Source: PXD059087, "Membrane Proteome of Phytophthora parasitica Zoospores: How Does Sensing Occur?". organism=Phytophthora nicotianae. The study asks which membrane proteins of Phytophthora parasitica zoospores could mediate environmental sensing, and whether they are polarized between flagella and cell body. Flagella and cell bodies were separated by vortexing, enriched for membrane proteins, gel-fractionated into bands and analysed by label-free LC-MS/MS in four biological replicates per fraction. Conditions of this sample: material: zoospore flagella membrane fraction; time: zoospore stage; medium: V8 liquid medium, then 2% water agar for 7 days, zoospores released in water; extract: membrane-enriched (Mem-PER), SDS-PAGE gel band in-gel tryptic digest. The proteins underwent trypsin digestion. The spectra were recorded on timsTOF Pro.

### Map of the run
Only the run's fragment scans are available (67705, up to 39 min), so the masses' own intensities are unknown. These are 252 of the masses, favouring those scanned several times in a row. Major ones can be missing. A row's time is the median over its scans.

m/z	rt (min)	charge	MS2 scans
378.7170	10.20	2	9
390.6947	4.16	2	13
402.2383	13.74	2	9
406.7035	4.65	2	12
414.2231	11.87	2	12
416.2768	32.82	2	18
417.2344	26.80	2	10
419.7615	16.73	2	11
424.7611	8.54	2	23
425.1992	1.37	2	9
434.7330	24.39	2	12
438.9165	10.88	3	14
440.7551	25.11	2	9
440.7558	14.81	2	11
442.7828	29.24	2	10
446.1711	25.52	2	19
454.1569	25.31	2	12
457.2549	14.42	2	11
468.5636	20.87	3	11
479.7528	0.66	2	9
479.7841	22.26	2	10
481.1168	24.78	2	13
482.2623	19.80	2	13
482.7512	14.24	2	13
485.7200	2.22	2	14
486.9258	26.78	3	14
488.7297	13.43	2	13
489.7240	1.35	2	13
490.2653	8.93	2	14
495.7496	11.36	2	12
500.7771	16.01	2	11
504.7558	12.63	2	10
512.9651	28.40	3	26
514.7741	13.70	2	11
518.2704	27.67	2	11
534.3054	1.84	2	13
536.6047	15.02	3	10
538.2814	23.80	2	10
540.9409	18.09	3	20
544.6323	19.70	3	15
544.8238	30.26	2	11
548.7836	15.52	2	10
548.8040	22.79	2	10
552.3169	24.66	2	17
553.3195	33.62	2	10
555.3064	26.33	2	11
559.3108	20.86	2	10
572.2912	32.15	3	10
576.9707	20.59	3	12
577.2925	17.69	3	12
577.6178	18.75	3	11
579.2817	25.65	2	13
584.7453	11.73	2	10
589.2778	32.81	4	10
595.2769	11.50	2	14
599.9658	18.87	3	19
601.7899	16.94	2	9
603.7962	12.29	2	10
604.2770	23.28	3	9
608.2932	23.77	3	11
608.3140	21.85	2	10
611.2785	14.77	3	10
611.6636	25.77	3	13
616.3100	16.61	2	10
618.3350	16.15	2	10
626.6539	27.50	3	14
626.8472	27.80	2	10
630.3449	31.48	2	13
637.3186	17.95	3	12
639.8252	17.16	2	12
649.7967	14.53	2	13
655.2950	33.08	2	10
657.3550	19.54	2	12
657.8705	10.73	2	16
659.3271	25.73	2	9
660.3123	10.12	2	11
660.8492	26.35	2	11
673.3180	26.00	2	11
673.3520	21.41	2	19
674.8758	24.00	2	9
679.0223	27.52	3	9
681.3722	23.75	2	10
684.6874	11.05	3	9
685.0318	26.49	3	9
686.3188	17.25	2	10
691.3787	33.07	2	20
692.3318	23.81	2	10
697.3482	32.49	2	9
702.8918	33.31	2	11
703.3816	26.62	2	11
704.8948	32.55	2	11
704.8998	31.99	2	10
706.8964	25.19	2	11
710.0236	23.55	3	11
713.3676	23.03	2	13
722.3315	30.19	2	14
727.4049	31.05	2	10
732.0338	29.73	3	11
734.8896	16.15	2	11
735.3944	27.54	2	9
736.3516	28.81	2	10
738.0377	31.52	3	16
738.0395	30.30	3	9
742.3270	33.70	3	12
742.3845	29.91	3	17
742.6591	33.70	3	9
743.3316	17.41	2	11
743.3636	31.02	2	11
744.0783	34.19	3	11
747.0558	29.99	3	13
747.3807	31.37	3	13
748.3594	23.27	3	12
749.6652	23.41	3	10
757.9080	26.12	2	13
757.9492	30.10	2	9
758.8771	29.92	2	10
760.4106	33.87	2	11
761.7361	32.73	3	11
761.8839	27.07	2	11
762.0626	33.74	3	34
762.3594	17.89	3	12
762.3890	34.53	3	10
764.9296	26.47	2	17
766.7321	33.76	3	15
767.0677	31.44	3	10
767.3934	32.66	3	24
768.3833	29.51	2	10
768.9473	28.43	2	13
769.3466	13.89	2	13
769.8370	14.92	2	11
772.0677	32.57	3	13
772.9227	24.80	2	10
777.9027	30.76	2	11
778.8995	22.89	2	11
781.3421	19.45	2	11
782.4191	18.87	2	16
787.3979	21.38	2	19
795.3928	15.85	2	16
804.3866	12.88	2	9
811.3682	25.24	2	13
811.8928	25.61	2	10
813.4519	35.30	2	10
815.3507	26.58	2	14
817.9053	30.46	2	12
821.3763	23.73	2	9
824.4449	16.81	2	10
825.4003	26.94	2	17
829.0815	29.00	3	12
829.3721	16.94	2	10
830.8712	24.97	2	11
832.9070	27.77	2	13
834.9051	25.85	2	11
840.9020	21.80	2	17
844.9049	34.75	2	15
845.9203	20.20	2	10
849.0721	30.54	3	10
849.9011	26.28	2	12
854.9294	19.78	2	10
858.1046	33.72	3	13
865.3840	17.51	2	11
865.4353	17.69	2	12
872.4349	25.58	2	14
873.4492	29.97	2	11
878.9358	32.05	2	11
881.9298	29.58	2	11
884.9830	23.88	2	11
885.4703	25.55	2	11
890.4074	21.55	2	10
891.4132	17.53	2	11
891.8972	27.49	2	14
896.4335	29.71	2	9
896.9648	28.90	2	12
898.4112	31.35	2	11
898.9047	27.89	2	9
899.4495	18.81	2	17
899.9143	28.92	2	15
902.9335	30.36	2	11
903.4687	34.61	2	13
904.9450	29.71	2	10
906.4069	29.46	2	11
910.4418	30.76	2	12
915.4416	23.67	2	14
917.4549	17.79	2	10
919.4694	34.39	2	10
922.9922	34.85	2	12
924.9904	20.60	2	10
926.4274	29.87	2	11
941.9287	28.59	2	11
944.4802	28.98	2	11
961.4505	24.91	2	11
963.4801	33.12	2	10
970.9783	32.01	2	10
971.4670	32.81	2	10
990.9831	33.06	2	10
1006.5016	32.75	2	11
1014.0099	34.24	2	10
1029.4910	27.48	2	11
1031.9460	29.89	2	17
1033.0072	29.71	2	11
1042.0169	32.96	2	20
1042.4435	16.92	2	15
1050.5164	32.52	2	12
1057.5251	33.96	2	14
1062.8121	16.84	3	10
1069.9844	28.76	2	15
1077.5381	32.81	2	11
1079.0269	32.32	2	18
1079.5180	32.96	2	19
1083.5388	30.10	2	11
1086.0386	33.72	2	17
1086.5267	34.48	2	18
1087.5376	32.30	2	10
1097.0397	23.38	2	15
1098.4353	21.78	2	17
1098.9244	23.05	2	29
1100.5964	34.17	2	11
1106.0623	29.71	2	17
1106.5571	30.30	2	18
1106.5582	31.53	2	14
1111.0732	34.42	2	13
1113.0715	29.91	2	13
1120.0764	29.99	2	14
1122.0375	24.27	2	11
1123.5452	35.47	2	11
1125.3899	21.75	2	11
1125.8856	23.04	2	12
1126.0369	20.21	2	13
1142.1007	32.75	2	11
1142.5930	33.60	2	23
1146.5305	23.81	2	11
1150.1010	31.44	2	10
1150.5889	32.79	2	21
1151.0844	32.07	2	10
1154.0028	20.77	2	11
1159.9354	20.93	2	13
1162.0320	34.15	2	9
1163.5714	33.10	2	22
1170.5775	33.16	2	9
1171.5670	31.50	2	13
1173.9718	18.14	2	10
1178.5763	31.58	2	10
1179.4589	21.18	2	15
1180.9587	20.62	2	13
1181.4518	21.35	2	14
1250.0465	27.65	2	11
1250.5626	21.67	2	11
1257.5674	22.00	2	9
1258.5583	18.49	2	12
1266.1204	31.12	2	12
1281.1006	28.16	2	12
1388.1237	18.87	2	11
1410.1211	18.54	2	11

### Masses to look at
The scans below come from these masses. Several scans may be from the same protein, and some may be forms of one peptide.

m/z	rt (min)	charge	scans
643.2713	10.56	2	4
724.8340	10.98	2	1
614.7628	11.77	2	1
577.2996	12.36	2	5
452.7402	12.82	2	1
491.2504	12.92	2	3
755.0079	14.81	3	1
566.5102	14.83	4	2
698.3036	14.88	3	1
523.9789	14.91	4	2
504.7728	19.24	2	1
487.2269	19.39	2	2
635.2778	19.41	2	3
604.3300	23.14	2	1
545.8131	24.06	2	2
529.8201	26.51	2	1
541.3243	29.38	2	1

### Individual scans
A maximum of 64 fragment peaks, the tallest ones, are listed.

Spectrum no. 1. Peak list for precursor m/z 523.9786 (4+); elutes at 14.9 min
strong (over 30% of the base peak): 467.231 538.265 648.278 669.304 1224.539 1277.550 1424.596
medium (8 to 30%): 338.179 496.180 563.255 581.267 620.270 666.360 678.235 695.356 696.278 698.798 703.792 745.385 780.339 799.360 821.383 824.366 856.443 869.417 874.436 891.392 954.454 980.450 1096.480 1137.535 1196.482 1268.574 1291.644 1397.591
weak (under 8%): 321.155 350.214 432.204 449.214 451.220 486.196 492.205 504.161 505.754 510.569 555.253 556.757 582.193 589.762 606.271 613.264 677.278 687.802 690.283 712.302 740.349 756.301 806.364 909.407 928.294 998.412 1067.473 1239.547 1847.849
Best candidate: DAENEHKGDVEAEMAEYR, probability 90%
Source protein: Amino acid transporter transmembrane domain-containing protein (L914_08008, W2GX66)
What each peak is:
321.155,y2-NH3
338.179,y2
449.214,y3-H2O
467.231,y3
538.265,y4
555.253,y14(3+)
648.278,b12(2+)
669.304,y5
678.235,b6-H2O
703.792,b13-H2O(2+)
780.339,y6-H2O
824.366,b7
998.412,y8
1277.550,b12-H2O
1424.596,b13

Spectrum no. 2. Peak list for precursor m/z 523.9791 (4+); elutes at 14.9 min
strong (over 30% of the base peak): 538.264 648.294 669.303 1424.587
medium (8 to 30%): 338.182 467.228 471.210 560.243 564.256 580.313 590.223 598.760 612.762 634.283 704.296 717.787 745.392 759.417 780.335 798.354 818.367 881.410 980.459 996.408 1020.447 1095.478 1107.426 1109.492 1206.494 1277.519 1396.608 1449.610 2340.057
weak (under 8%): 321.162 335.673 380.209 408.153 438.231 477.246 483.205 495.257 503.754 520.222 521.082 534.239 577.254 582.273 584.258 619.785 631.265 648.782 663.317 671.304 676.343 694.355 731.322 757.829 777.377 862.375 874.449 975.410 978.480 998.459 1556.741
Same precursor as scan 1 and at about the same time. Recurring here: scan 1's b13, y2, y3, y4 and y5.
Best candidate: DAENEHKGDVEAEMAEYR, probability 90%
Source protein: Amino acid transporter transmembrane domain-containing protein (L914_08008, W2GX66)
What each peak is:
321.162,y2-NH3
338.182,y2
467.228,y3
538.264,y4
612.762,b11(2+)
669.303,y5
704.296,b13-NH3(2+)
780.335,y6-H2O
798.354,y6
996.408,b9
1095.478,b10
1206.494,b11-H2O
1396.608,a13
1424.587,b13

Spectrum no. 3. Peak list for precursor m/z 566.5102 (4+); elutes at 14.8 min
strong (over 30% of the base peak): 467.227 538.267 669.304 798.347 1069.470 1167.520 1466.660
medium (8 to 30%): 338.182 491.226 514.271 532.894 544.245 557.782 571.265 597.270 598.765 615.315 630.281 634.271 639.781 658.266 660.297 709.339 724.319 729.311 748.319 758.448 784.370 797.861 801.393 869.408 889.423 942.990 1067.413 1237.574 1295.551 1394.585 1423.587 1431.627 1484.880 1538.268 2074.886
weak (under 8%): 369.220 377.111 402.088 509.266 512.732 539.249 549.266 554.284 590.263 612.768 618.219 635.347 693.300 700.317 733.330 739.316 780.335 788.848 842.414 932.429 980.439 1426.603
Compared with scan 2, the neutral mass is about 170.12 Da heavier. The peaks in common include scan 2's y2, y3, y4, y5 and y6.
Best candidate: VADAENEHKGDVEAEMAEYR, probability 90%
Source protein: Amino acid transporter transmembrane domain-containing protein (L914_08008, W2GX66)
What each peak is:
338.182,y2
467.227,y3
538.267,y4
669.304,y5
724.319,b14-H2O(2+)
729.311,b7
733.330,b14(2+)
780.335,y6-H2O
788.848,b15-H2O(2+)
797.861,b15(2+)
798.347,y6
980.439,y17-H2O(2+)
2074.886,y18-H2O

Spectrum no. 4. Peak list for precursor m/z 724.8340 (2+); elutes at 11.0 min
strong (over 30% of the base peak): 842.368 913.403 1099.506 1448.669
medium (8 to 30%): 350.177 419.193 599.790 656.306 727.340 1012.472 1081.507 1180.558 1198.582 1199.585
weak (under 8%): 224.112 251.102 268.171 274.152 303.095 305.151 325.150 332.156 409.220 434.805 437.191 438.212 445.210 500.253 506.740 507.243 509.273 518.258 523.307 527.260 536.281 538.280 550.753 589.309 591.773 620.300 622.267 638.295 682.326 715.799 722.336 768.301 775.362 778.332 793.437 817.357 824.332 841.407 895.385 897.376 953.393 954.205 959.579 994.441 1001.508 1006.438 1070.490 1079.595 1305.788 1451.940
Best candidate: SYVSVADAENEHK, probability 99%
Source protein: Amino acid transporter transmembrane domain-containing protein (L914_08008, W2GX66)
What each peak is:
251.102,b2
350.177,b3
419.193,b4-H2O
506.740,y9(2+)
518.258,b5-H2O
527.260,y4
536.281,b5
599.790,y11(2+)
638.295,y5-H2O
656.306,y5
722.336,b7
727.340,y6
775.362,b8-H2O
842.368,y7
895.385,y8-H2O
913.403,y8
1012.472,y9
1081.507,y10-H2O
1099.506,y10
1180.558,y11-H2O
1198.582,y11
1199.585,y11+i
1448.669,p

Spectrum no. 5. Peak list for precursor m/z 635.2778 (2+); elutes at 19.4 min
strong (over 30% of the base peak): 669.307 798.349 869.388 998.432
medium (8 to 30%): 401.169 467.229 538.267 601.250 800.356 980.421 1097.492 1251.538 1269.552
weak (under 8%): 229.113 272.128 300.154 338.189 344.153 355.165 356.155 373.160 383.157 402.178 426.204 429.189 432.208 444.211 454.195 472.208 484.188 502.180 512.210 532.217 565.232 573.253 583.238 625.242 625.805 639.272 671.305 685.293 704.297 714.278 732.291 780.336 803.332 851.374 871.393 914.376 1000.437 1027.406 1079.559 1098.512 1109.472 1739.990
Against scan 1, the neutral mass is about 823.34 Da lighter. Shared peaks include scan 1's y3, y4, y5 and y8. Shifted by that mass: scan 1's b13 to 601.250 (b6 here).
Best candidate: GDVEAEMAEYR, probability 99%
Source protein: Amino acid transporter transmembrane domain-containing protein (L914_08008, W2GX66)
What each peak is:
272.128,b3
338.189,y2
383.157,b4-H2O
401.169,b4
444.211,a5
454.195,b5-H2O
467.229,y3
472.208,b5
538.267,y4
573.253,a6
583.238,b6-H2O
601.250,b6
669.307,y5
704.297,a7
714.278,b7-H2O
732.291,b7
780.336,y6-H2O
798.349,y6
803.332,b8
851.374,y7-H2O
869.388,y7
980.421,y8-H2O
998.432,y8
1097.492,y9
1269.552,p

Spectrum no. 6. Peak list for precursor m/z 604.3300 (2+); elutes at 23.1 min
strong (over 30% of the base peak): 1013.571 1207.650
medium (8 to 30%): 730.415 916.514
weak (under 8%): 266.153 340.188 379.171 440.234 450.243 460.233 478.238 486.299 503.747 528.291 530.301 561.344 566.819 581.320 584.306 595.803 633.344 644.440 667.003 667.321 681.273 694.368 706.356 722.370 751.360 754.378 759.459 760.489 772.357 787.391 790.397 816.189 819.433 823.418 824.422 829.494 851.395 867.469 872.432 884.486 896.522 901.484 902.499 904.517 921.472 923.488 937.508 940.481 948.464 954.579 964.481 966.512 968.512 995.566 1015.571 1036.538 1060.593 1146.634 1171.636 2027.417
Best candidate: GHPSVPFPELK, probability 99%
Source protein: Amino acid transporter transmembrane domain-containing protein (L914_08008, W2GX66)
What each peak is:
340.188,int PEL
379.171,b4
450.243,y8-NH3(2+)
460.233,b5-H2O
478.238,b5
486.299,y4
566.819,y10-H2O(2+)
584.306,int PFPEL
595.803,p-NH3(2+)
694.368,a7
722.370,b7
730.415,y6
829.494,y7
916.514,y8
948.464,b9
995.566,y9-H2O
1013.571,y9
1207.650,p

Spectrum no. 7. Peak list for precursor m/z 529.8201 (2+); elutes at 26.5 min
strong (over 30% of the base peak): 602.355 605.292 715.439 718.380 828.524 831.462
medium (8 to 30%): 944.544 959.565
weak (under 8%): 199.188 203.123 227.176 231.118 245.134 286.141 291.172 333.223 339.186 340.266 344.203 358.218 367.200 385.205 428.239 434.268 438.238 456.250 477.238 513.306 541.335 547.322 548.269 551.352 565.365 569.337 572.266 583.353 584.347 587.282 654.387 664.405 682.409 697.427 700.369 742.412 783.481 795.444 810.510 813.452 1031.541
Best candidate: VMLLAPTSVK, probability 99%
Source protein: Amino acid transporter transmembrane domain-containing protein (L914_08008, W2GX66)
What each peak is:
203.123,a2
227.176,int LL
231.118,b2
245.134,int ML
286.141,int PTS
344.203,b3
358.218,y7(2+)
434.268,y4
513.306,y5-H2O
584.347,y6-H2O
602.355,y6
697.427,y7-H2O
715.439,y7
795.444,b8-H2O
810.510,y8-H2O
813.452,b8
828.524,y8
959.565,y9

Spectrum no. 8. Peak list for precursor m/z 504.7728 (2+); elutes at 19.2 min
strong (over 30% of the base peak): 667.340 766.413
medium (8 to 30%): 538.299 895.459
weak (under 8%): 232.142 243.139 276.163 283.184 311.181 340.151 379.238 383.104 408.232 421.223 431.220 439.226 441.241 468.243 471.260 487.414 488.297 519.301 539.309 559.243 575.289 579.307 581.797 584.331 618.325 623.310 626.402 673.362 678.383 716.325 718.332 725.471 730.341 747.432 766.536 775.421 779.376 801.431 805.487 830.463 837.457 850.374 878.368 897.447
Best candidate: LEVEVYTR, probability 99%
Source protein: EF-hand domain-containing protein (AM587_10004784, A0A0W8C549)
What each peak is:
276.163,y2
421.223,y3-H2O
439.226,y3
538.299,y4
667.340,y5
766.413,y6
895.459,y7

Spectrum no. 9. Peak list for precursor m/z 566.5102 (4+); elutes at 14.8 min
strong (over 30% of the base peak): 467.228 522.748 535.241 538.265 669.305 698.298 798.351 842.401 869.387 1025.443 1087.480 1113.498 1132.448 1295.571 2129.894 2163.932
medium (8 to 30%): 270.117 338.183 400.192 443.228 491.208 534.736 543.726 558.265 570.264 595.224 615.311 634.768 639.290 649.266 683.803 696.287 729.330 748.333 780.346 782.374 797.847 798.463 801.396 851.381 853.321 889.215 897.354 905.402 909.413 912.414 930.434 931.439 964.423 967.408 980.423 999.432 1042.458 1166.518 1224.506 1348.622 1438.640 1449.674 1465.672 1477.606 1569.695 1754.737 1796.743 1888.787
The same precursor as scan 3 and at about the same time. Shared peaks include scan 3's b15(2+), y2, y3, y4, y5 and y6.
Best candidate: VADAENEHKGDVEAEMAEYR, probability 90%
Source protein: Amino acid transporter transmembrane domain-containing protein (L914_08008, W2GX66)
What each peak is:
338.183,y2
467.228,y3
491.208,y8-NH3(2+)
538.265,y4
669.305,y5
698.298,y18(3+)
780.346,y6-H2O
797.847,b15(2+)
798.351,y6
851.381,y7-H2O
869.387,y7
980.423,y8-H2O
1166.518,b11
1465.672,b14
2163.932,y19

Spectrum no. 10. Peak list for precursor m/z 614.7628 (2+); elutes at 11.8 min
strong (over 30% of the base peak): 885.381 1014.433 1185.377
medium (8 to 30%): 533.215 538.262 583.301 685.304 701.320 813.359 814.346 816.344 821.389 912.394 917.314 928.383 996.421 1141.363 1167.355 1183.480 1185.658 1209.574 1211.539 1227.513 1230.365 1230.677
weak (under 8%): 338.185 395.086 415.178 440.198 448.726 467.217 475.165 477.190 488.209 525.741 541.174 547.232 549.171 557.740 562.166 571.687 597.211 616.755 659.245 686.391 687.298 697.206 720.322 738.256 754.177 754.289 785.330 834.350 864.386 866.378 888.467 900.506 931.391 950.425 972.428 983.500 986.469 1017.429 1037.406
Relative to scan 5, this peptide measures about 41.03 Da lighter. Shared peaks include scan 5's y2, y3 and y4.
Best candidate: DVEAEM[Oxidation]AEYR, probability 99%
Source protein: Amino acid transporter transmembrane domain-containing protein (L914_08008, W2GX66)
What each peak is:
338.185,y2
415.178,b4
467.217,y3
538.262,y4
685.304,y5
814.346,y6
821.389,y7-CH4SO
885.381,y7
950.425,y8-CH4SO
996.421,y8-H2O
1014.433,y8

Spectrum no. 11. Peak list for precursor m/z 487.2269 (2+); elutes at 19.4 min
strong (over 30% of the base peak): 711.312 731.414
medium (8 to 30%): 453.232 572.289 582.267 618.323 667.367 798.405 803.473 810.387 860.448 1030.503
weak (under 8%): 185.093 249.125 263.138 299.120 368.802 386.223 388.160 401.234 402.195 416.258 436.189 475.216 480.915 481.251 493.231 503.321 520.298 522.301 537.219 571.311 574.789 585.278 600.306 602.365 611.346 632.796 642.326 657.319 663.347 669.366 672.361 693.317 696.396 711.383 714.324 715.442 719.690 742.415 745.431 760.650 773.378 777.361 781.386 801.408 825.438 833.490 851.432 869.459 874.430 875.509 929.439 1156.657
Best candidate: YVEEFMR, probability 95%
Source protein: EF-hand domain-containing protein (AM587_10004784, A0A0W8C549)
What each peak is:
263.138,b2
453.232,y3
582.267,y4
711.312,y5
810.387,y6

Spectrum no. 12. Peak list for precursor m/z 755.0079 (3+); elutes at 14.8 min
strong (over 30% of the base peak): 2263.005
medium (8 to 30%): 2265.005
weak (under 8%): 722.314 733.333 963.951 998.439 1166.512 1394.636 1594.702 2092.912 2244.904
Compared with scan 5, this peptide measures about 993.46 Da heavier. Shared peaks include that scan's y8. Shifted by that mass: scan 5's b4 to 1394.636 (b13 here), b6 to 1594.702 (b15 here).
Best candidate: VADAENEHKGDVEAEMAEYR, probability 90%
Source protein: Amino acid transporter transmembrane domain-containing protein (L914_08008, W2GX66)
What each peak is:
733.333,b14(2+)
998.439,y8
1166.512,b11
1394.636,b13
1594.702,b15
2092.912,y18
2263.005,p

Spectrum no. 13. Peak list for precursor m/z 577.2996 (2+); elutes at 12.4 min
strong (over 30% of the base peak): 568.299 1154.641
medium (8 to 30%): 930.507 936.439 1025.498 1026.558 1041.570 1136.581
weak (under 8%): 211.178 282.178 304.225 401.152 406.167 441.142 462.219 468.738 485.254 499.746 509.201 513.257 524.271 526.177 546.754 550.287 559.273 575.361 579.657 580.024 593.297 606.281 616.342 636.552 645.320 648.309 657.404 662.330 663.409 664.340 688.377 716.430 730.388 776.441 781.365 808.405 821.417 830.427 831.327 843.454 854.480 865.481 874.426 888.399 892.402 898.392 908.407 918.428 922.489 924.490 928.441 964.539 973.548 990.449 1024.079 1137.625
Best candidate: KPFFTAEDAK, probability 99%
Source protein: Amino acid transporter transmembrane domain-containing protein (L914_08008, W2GX66)
What each peak is:
462.219,y4
513.257,y9(2+)
568.299,p-H2O(2+)
781.365,y7
821.417,b7
918.428,b8-H2O
928.441,y8
936.439,b8
990.449,b9-NH3
1025.498,y9

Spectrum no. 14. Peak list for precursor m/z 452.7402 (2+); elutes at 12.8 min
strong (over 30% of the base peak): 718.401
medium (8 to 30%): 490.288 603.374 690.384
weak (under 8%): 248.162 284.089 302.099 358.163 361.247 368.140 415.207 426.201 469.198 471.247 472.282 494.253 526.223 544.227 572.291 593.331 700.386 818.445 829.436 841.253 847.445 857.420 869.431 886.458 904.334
Best candidate: GEDIELTK, probability 99%
Source protein: ABC transporter domain-containing protein (L917_07220, W2LBQ6)
What each peak is:
248.162,y2
284.089,b3-H2O
302.099,b3
358.163,int EDI
361.247,y3
471.247,int DIEL
472.282,y4-H2O
490.288,y4
544.227,b5
603.374,y5
700.386,y6-H2O
718.401,y6
829.436,y7-H2O
847.445,y7

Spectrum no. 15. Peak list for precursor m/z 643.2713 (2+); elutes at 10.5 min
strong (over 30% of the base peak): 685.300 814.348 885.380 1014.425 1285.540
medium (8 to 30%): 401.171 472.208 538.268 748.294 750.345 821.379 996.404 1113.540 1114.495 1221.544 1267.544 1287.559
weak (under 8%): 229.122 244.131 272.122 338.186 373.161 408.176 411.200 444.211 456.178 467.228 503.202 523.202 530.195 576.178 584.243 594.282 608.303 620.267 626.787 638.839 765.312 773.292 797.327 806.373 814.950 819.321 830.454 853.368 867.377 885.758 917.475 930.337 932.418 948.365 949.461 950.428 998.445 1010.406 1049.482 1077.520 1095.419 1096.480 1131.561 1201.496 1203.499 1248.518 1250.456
Compared with scan 5, the neutral mass is about 15.99 Da heavier. The peaks in common include scan 5's b3, b4, b5, y2, y3 and y4. Shifted by that mass: that scan's b7 to 748.294, b8 to 819.321, y5 to 685.300, y6 to 814.348, y7 to 885.380.
Best candidate: GDVEAEM[Oxidation]AEYR, probability 99%
Source protein: Amino acid transporter transmembrane domain-containing protein (L914_08008, W2GX66)
What each peak is:
229.122,int VE
244.131,a3
272.122,b3
338.186,y2
401.171,b4
444.211,a5
467.228,y3
472.208,b5
538.268,y4
685.300,y5
748.294,b7
750.345,y6-CH4SO
797.327,y6-NH3
814.348,y6
819.321,b8
821.379,y7-CH4SO
867.377,y7-H2O
885.380,y7
930.337,b9-H2O
948.365,b9
950.428,y8-CH4SO
996.404,y8-H2O
1014.425,y8
1096.480,y9-NH3
1285.540,p

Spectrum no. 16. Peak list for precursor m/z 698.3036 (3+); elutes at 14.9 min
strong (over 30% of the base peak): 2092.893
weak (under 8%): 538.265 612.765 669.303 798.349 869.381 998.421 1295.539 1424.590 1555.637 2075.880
The same neutral mass as scan 2, at another charge and at about the same time. Recurring here: that scan's b11(2+), b13, y4, y5 and y6.
Best candidate: DAENEHKGDVEAEMAEYR, probability 90%
Source protein: Amino acid transporter transmembrane domain-containing protein (L914_08008, W2GX66)
What each peak is:
538.265,y4
612.765,b11(2+)
669.303,y5
798.349,y6
869.381,y7
998.421,y8
1295.539,b12
1424.590,b13
1555.637,b14
2092.893,p

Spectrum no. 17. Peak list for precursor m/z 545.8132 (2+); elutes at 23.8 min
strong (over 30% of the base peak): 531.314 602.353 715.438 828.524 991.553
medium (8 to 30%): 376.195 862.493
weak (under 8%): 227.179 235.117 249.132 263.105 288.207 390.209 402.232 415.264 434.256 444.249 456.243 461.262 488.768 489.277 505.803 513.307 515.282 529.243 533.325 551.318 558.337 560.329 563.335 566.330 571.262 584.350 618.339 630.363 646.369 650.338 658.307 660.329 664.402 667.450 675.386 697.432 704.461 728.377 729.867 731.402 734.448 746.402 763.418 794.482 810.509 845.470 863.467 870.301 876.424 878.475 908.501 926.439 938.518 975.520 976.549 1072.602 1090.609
Against scan 7, the neutral mass is about 31.99 Da heavier. Recurring here: that scan's y6, y7 and y8. Shifted by that mass: that scan's b2 to 263.105, b3 to 376.195, y9 to 991.553.
Best candidate: VM[Dioxidation]LLAPTSVK, probability 90%
Source protein: Amino acid transporter transmembrane domain-containing protein (L914_08008, W2GX66)
What each peak is:
263.105,b2
376.195,b3
390.209,int M[Dioxidation]LL
434.256,y4
489.277,b4
513.307,y5-H2O
531.314,y5
584.350,y6-H2O
602.353,y6
697.432,y7-H2O
715.438,y7
810.509,y8-H2O
828.524,y8
991.553,y9

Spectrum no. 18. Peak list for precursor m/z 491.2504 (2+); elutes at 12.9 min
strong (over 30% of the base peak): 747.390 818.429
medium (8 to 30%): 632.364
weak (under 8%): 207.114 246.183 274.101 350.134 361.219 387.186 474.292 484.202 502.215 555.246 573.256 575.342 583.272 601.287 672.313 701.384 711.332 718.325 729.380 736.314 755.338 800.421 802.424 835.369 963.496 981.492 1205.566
Best candidate: YAN[Deamidated]GTIDVK, probability 99%
Source protein: ABC transporter domain-containing protein (L917_07220, W2LBQ6)
What each peak is:
207.114,a2
246.183,y2
350.134,b3
387.186,int N[Deamidated]GTI
474.292,y4
575.342,y5
632.364,y6
729.380,y7-H2O
736.314,b7
747.390,y7
800.421,y8-H2O
818.429,y8
981.492,p

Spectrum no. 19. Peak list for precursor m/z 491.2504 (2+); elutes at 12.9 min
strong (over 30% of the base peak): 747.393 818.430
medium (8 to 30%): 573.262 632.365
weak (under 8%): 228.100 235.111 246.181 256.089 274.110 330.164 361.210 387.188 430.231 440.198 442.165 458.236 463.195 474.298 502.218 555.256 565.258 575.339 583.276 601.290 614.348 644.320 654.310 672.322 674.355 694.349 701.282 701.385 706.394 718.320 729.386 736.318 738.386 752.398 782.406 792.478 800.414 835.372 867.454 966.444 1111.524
The same precursor as scan 18 and at about the same time. Recurring here: scan 18's b7, y2, y4, y5, y6, y7 and y8.
Best candidate: YAN[Deamidated]GTIDVK, probability 99%
Source protein: ABC transporter domain-containing protein (L917_07220, W2LBQ6)
What each peak is:
235.111,b2
246.181,y2
361.210,y3
387.188,int N[Deamidated]GTI
474.298,y4
575.339,y5
614.348,y6-H2O
632.365,y6
718.320,b7-H2O
729.386,y7-H2O
736.318,b7
747.393,y7
800.414,y8-H2O
818.430,y8
835.372,b8

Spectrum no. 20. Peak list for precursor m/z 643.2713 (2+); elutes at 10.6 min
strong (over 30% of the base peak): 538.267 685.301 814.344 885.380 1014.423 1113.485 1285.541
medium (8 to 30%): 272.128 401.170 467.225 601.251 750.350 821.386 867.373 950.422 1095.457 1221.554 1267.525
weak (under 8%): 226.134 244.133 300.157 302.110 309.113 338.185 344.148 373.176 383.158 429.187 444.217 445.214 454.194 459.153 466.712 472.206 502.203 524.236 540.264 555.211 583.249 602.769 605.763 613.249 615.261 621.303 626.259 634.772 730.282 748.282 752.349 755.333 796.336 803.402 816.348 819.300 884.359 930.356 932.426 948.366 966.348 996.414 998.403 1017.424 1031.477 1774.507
Same precursor as scan 15 and at about the same time. The peaks in common include that scan's b9, y2, y3, y4, y5, y6, y7 and y8.
Best candidate: GDVEAEM[Oxidation]AEYR, probability 99%
Source protein: Amino acid transporter transmembrane domain-containing protein (L914_08008, W2GX66)
What each peak is:
244.133,a3
272.128,b3
300.157,int VEA
338.185,y2
344.148,int DVE
373.176,a4
383.158,b4-H2O
401.170,b4
454.194,b5-H2O
467.225,y3
472.206,b5
538.267,y4
601.251,b6
605.763,y10-H2O(2+)
621.303,y5-CH4SO
685.301,y5
730.282,b7-H2O
748.282,b7
750.350,y6-CH4SO
796.336,y6-H2O
814.344,y6
821.386,y7-CH4SO
867.373,y7-H2O
885.380,y7
930.356,b9-H2O
948.366,b9
950.422,y8-CH4SO
996.414,y8-H2O
1014.423,y8
1113.485,y9
1285.541,p

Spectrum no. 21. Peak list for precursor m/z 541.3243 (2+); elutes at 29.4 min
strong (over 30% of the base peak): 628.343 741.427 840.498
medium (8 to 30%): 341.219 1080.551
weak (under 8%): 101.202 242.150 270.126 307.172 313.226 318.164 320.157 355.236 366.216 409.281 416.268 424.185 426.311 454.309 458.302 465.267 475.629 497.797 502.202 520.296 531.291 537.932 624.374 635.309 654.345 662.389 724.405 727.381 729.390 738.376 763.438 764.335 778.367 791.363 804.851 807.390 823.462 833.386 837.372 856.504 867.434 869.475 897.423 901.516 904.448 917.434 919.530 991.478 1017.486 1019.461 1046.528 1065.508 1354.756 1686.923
Best candidate: AGIVIPDLQR, probability 98%
Source protein: Amino acid transporter transmembrane domain-containing protein (L914_08008, W2GX66)
What each peak is:
242.150,b3
313.226,a4
341.219,b4
416.268,y3
426.311,a5
454.309,b5
531.291,y4
628.343,y5
724.405,y6-NH3
741.427,y6
823.462,y7-NH3
840.498,y7

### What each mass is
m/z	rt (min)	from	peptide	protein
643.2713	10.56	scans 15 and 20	GDVEAEM[Oxidation]AEYR	Amino acid transporter transmembrane domain-containing protein (W2GX66)
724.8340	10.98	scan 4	SYVSVADAENEHK	Amino acid transporter transmembrane domain-containing protein (W2GX66)
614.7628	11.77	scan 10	DVEAEM[Oxidation]AEYR	Amino acid transporter transmembrane domain-containing protein (W2GX66)
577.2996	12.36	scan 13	KPFFTAEDAK	Amino acid transporter transmembrane domain-containing protein (W2GX66)
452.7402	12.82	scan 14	GEDIELTK	ABC transporter domain-containing protein (W2LBQ6)
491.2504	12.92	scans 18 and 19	YAN[Deamidated]GTIDVK	ABC transporter domain-containing protein (W2LBQ6)
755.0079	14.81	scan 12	VADAENEHKGDVEAEMAEYR	Amino acid transporter transmembrane domain-containing protein (W2GX66)
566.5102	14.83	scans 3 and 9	VADAENEHKGDVEAEMAEYR	Amino acid transporter transmembrane domain-containing protein (W2GX66)
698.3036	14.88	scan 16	DAENEHKGDVEAEMAEYR	Amino acid transporter transmembrane domain-containing protein (W2GX66)
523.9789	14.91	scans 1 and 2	DAENEHKGDVEAEMAEYR	Amino acid transporter transmembrane domain-containing protein (W2GX66)
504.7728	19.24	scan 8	LEVEVYTR	EF-hand domain-containing protein (A0A0W8C549)
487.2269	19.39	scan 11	YVEEFMR	EF-hand domain-containing protein (A0A0W8C549)
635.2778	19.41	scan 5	GDVEAEMAEYR	Amino acid transporter transmembrane domain-containing protein (W2GX66)
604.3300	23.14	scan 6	GHPSVPFPELK	Amino acid transporter transmembrane domain-containing protein (W2GX66)
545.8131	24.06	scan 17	VM[Dioxidation]LLAPTSVK	Amino acid transporter transmembrane domain-containing protein (W2GX66)
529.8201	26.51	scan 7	VMLLAPTSVK	Amino acid transporter transmembrane domain-containing protein (W2GX66)
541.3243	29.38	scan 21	AGIVIPDLQR	Amino acid transporter transmembrane domain-containing protein (W2GX66)

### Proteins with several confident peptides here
- Scans 1, 2, 3, 4, 5, 6, 7, 9, 10, 12, 13, 15, 16, 17, 20 and 21: 9 peptides of Amino acid transporter transmembrane domain-containing protein (L914_08008, W2GX66). These scans cover residues 19-28, 78-87, 189-199, 216-225 and 358-381 of its 503 residues.
- Scans 8 and 11: 2 peptides of EF-hand domain-containing protein (AM587_10004784, A0A0W8C549). These scans cover residues 959-965 and 990-997 of its 1156 residues.
- Scans 14, 18 and 19: 2 peptides of ABC transporter domain-containing protein (L917_07220, W2LBQ6). These scans cover residues 181-188 and 380-388 of its 964 residues.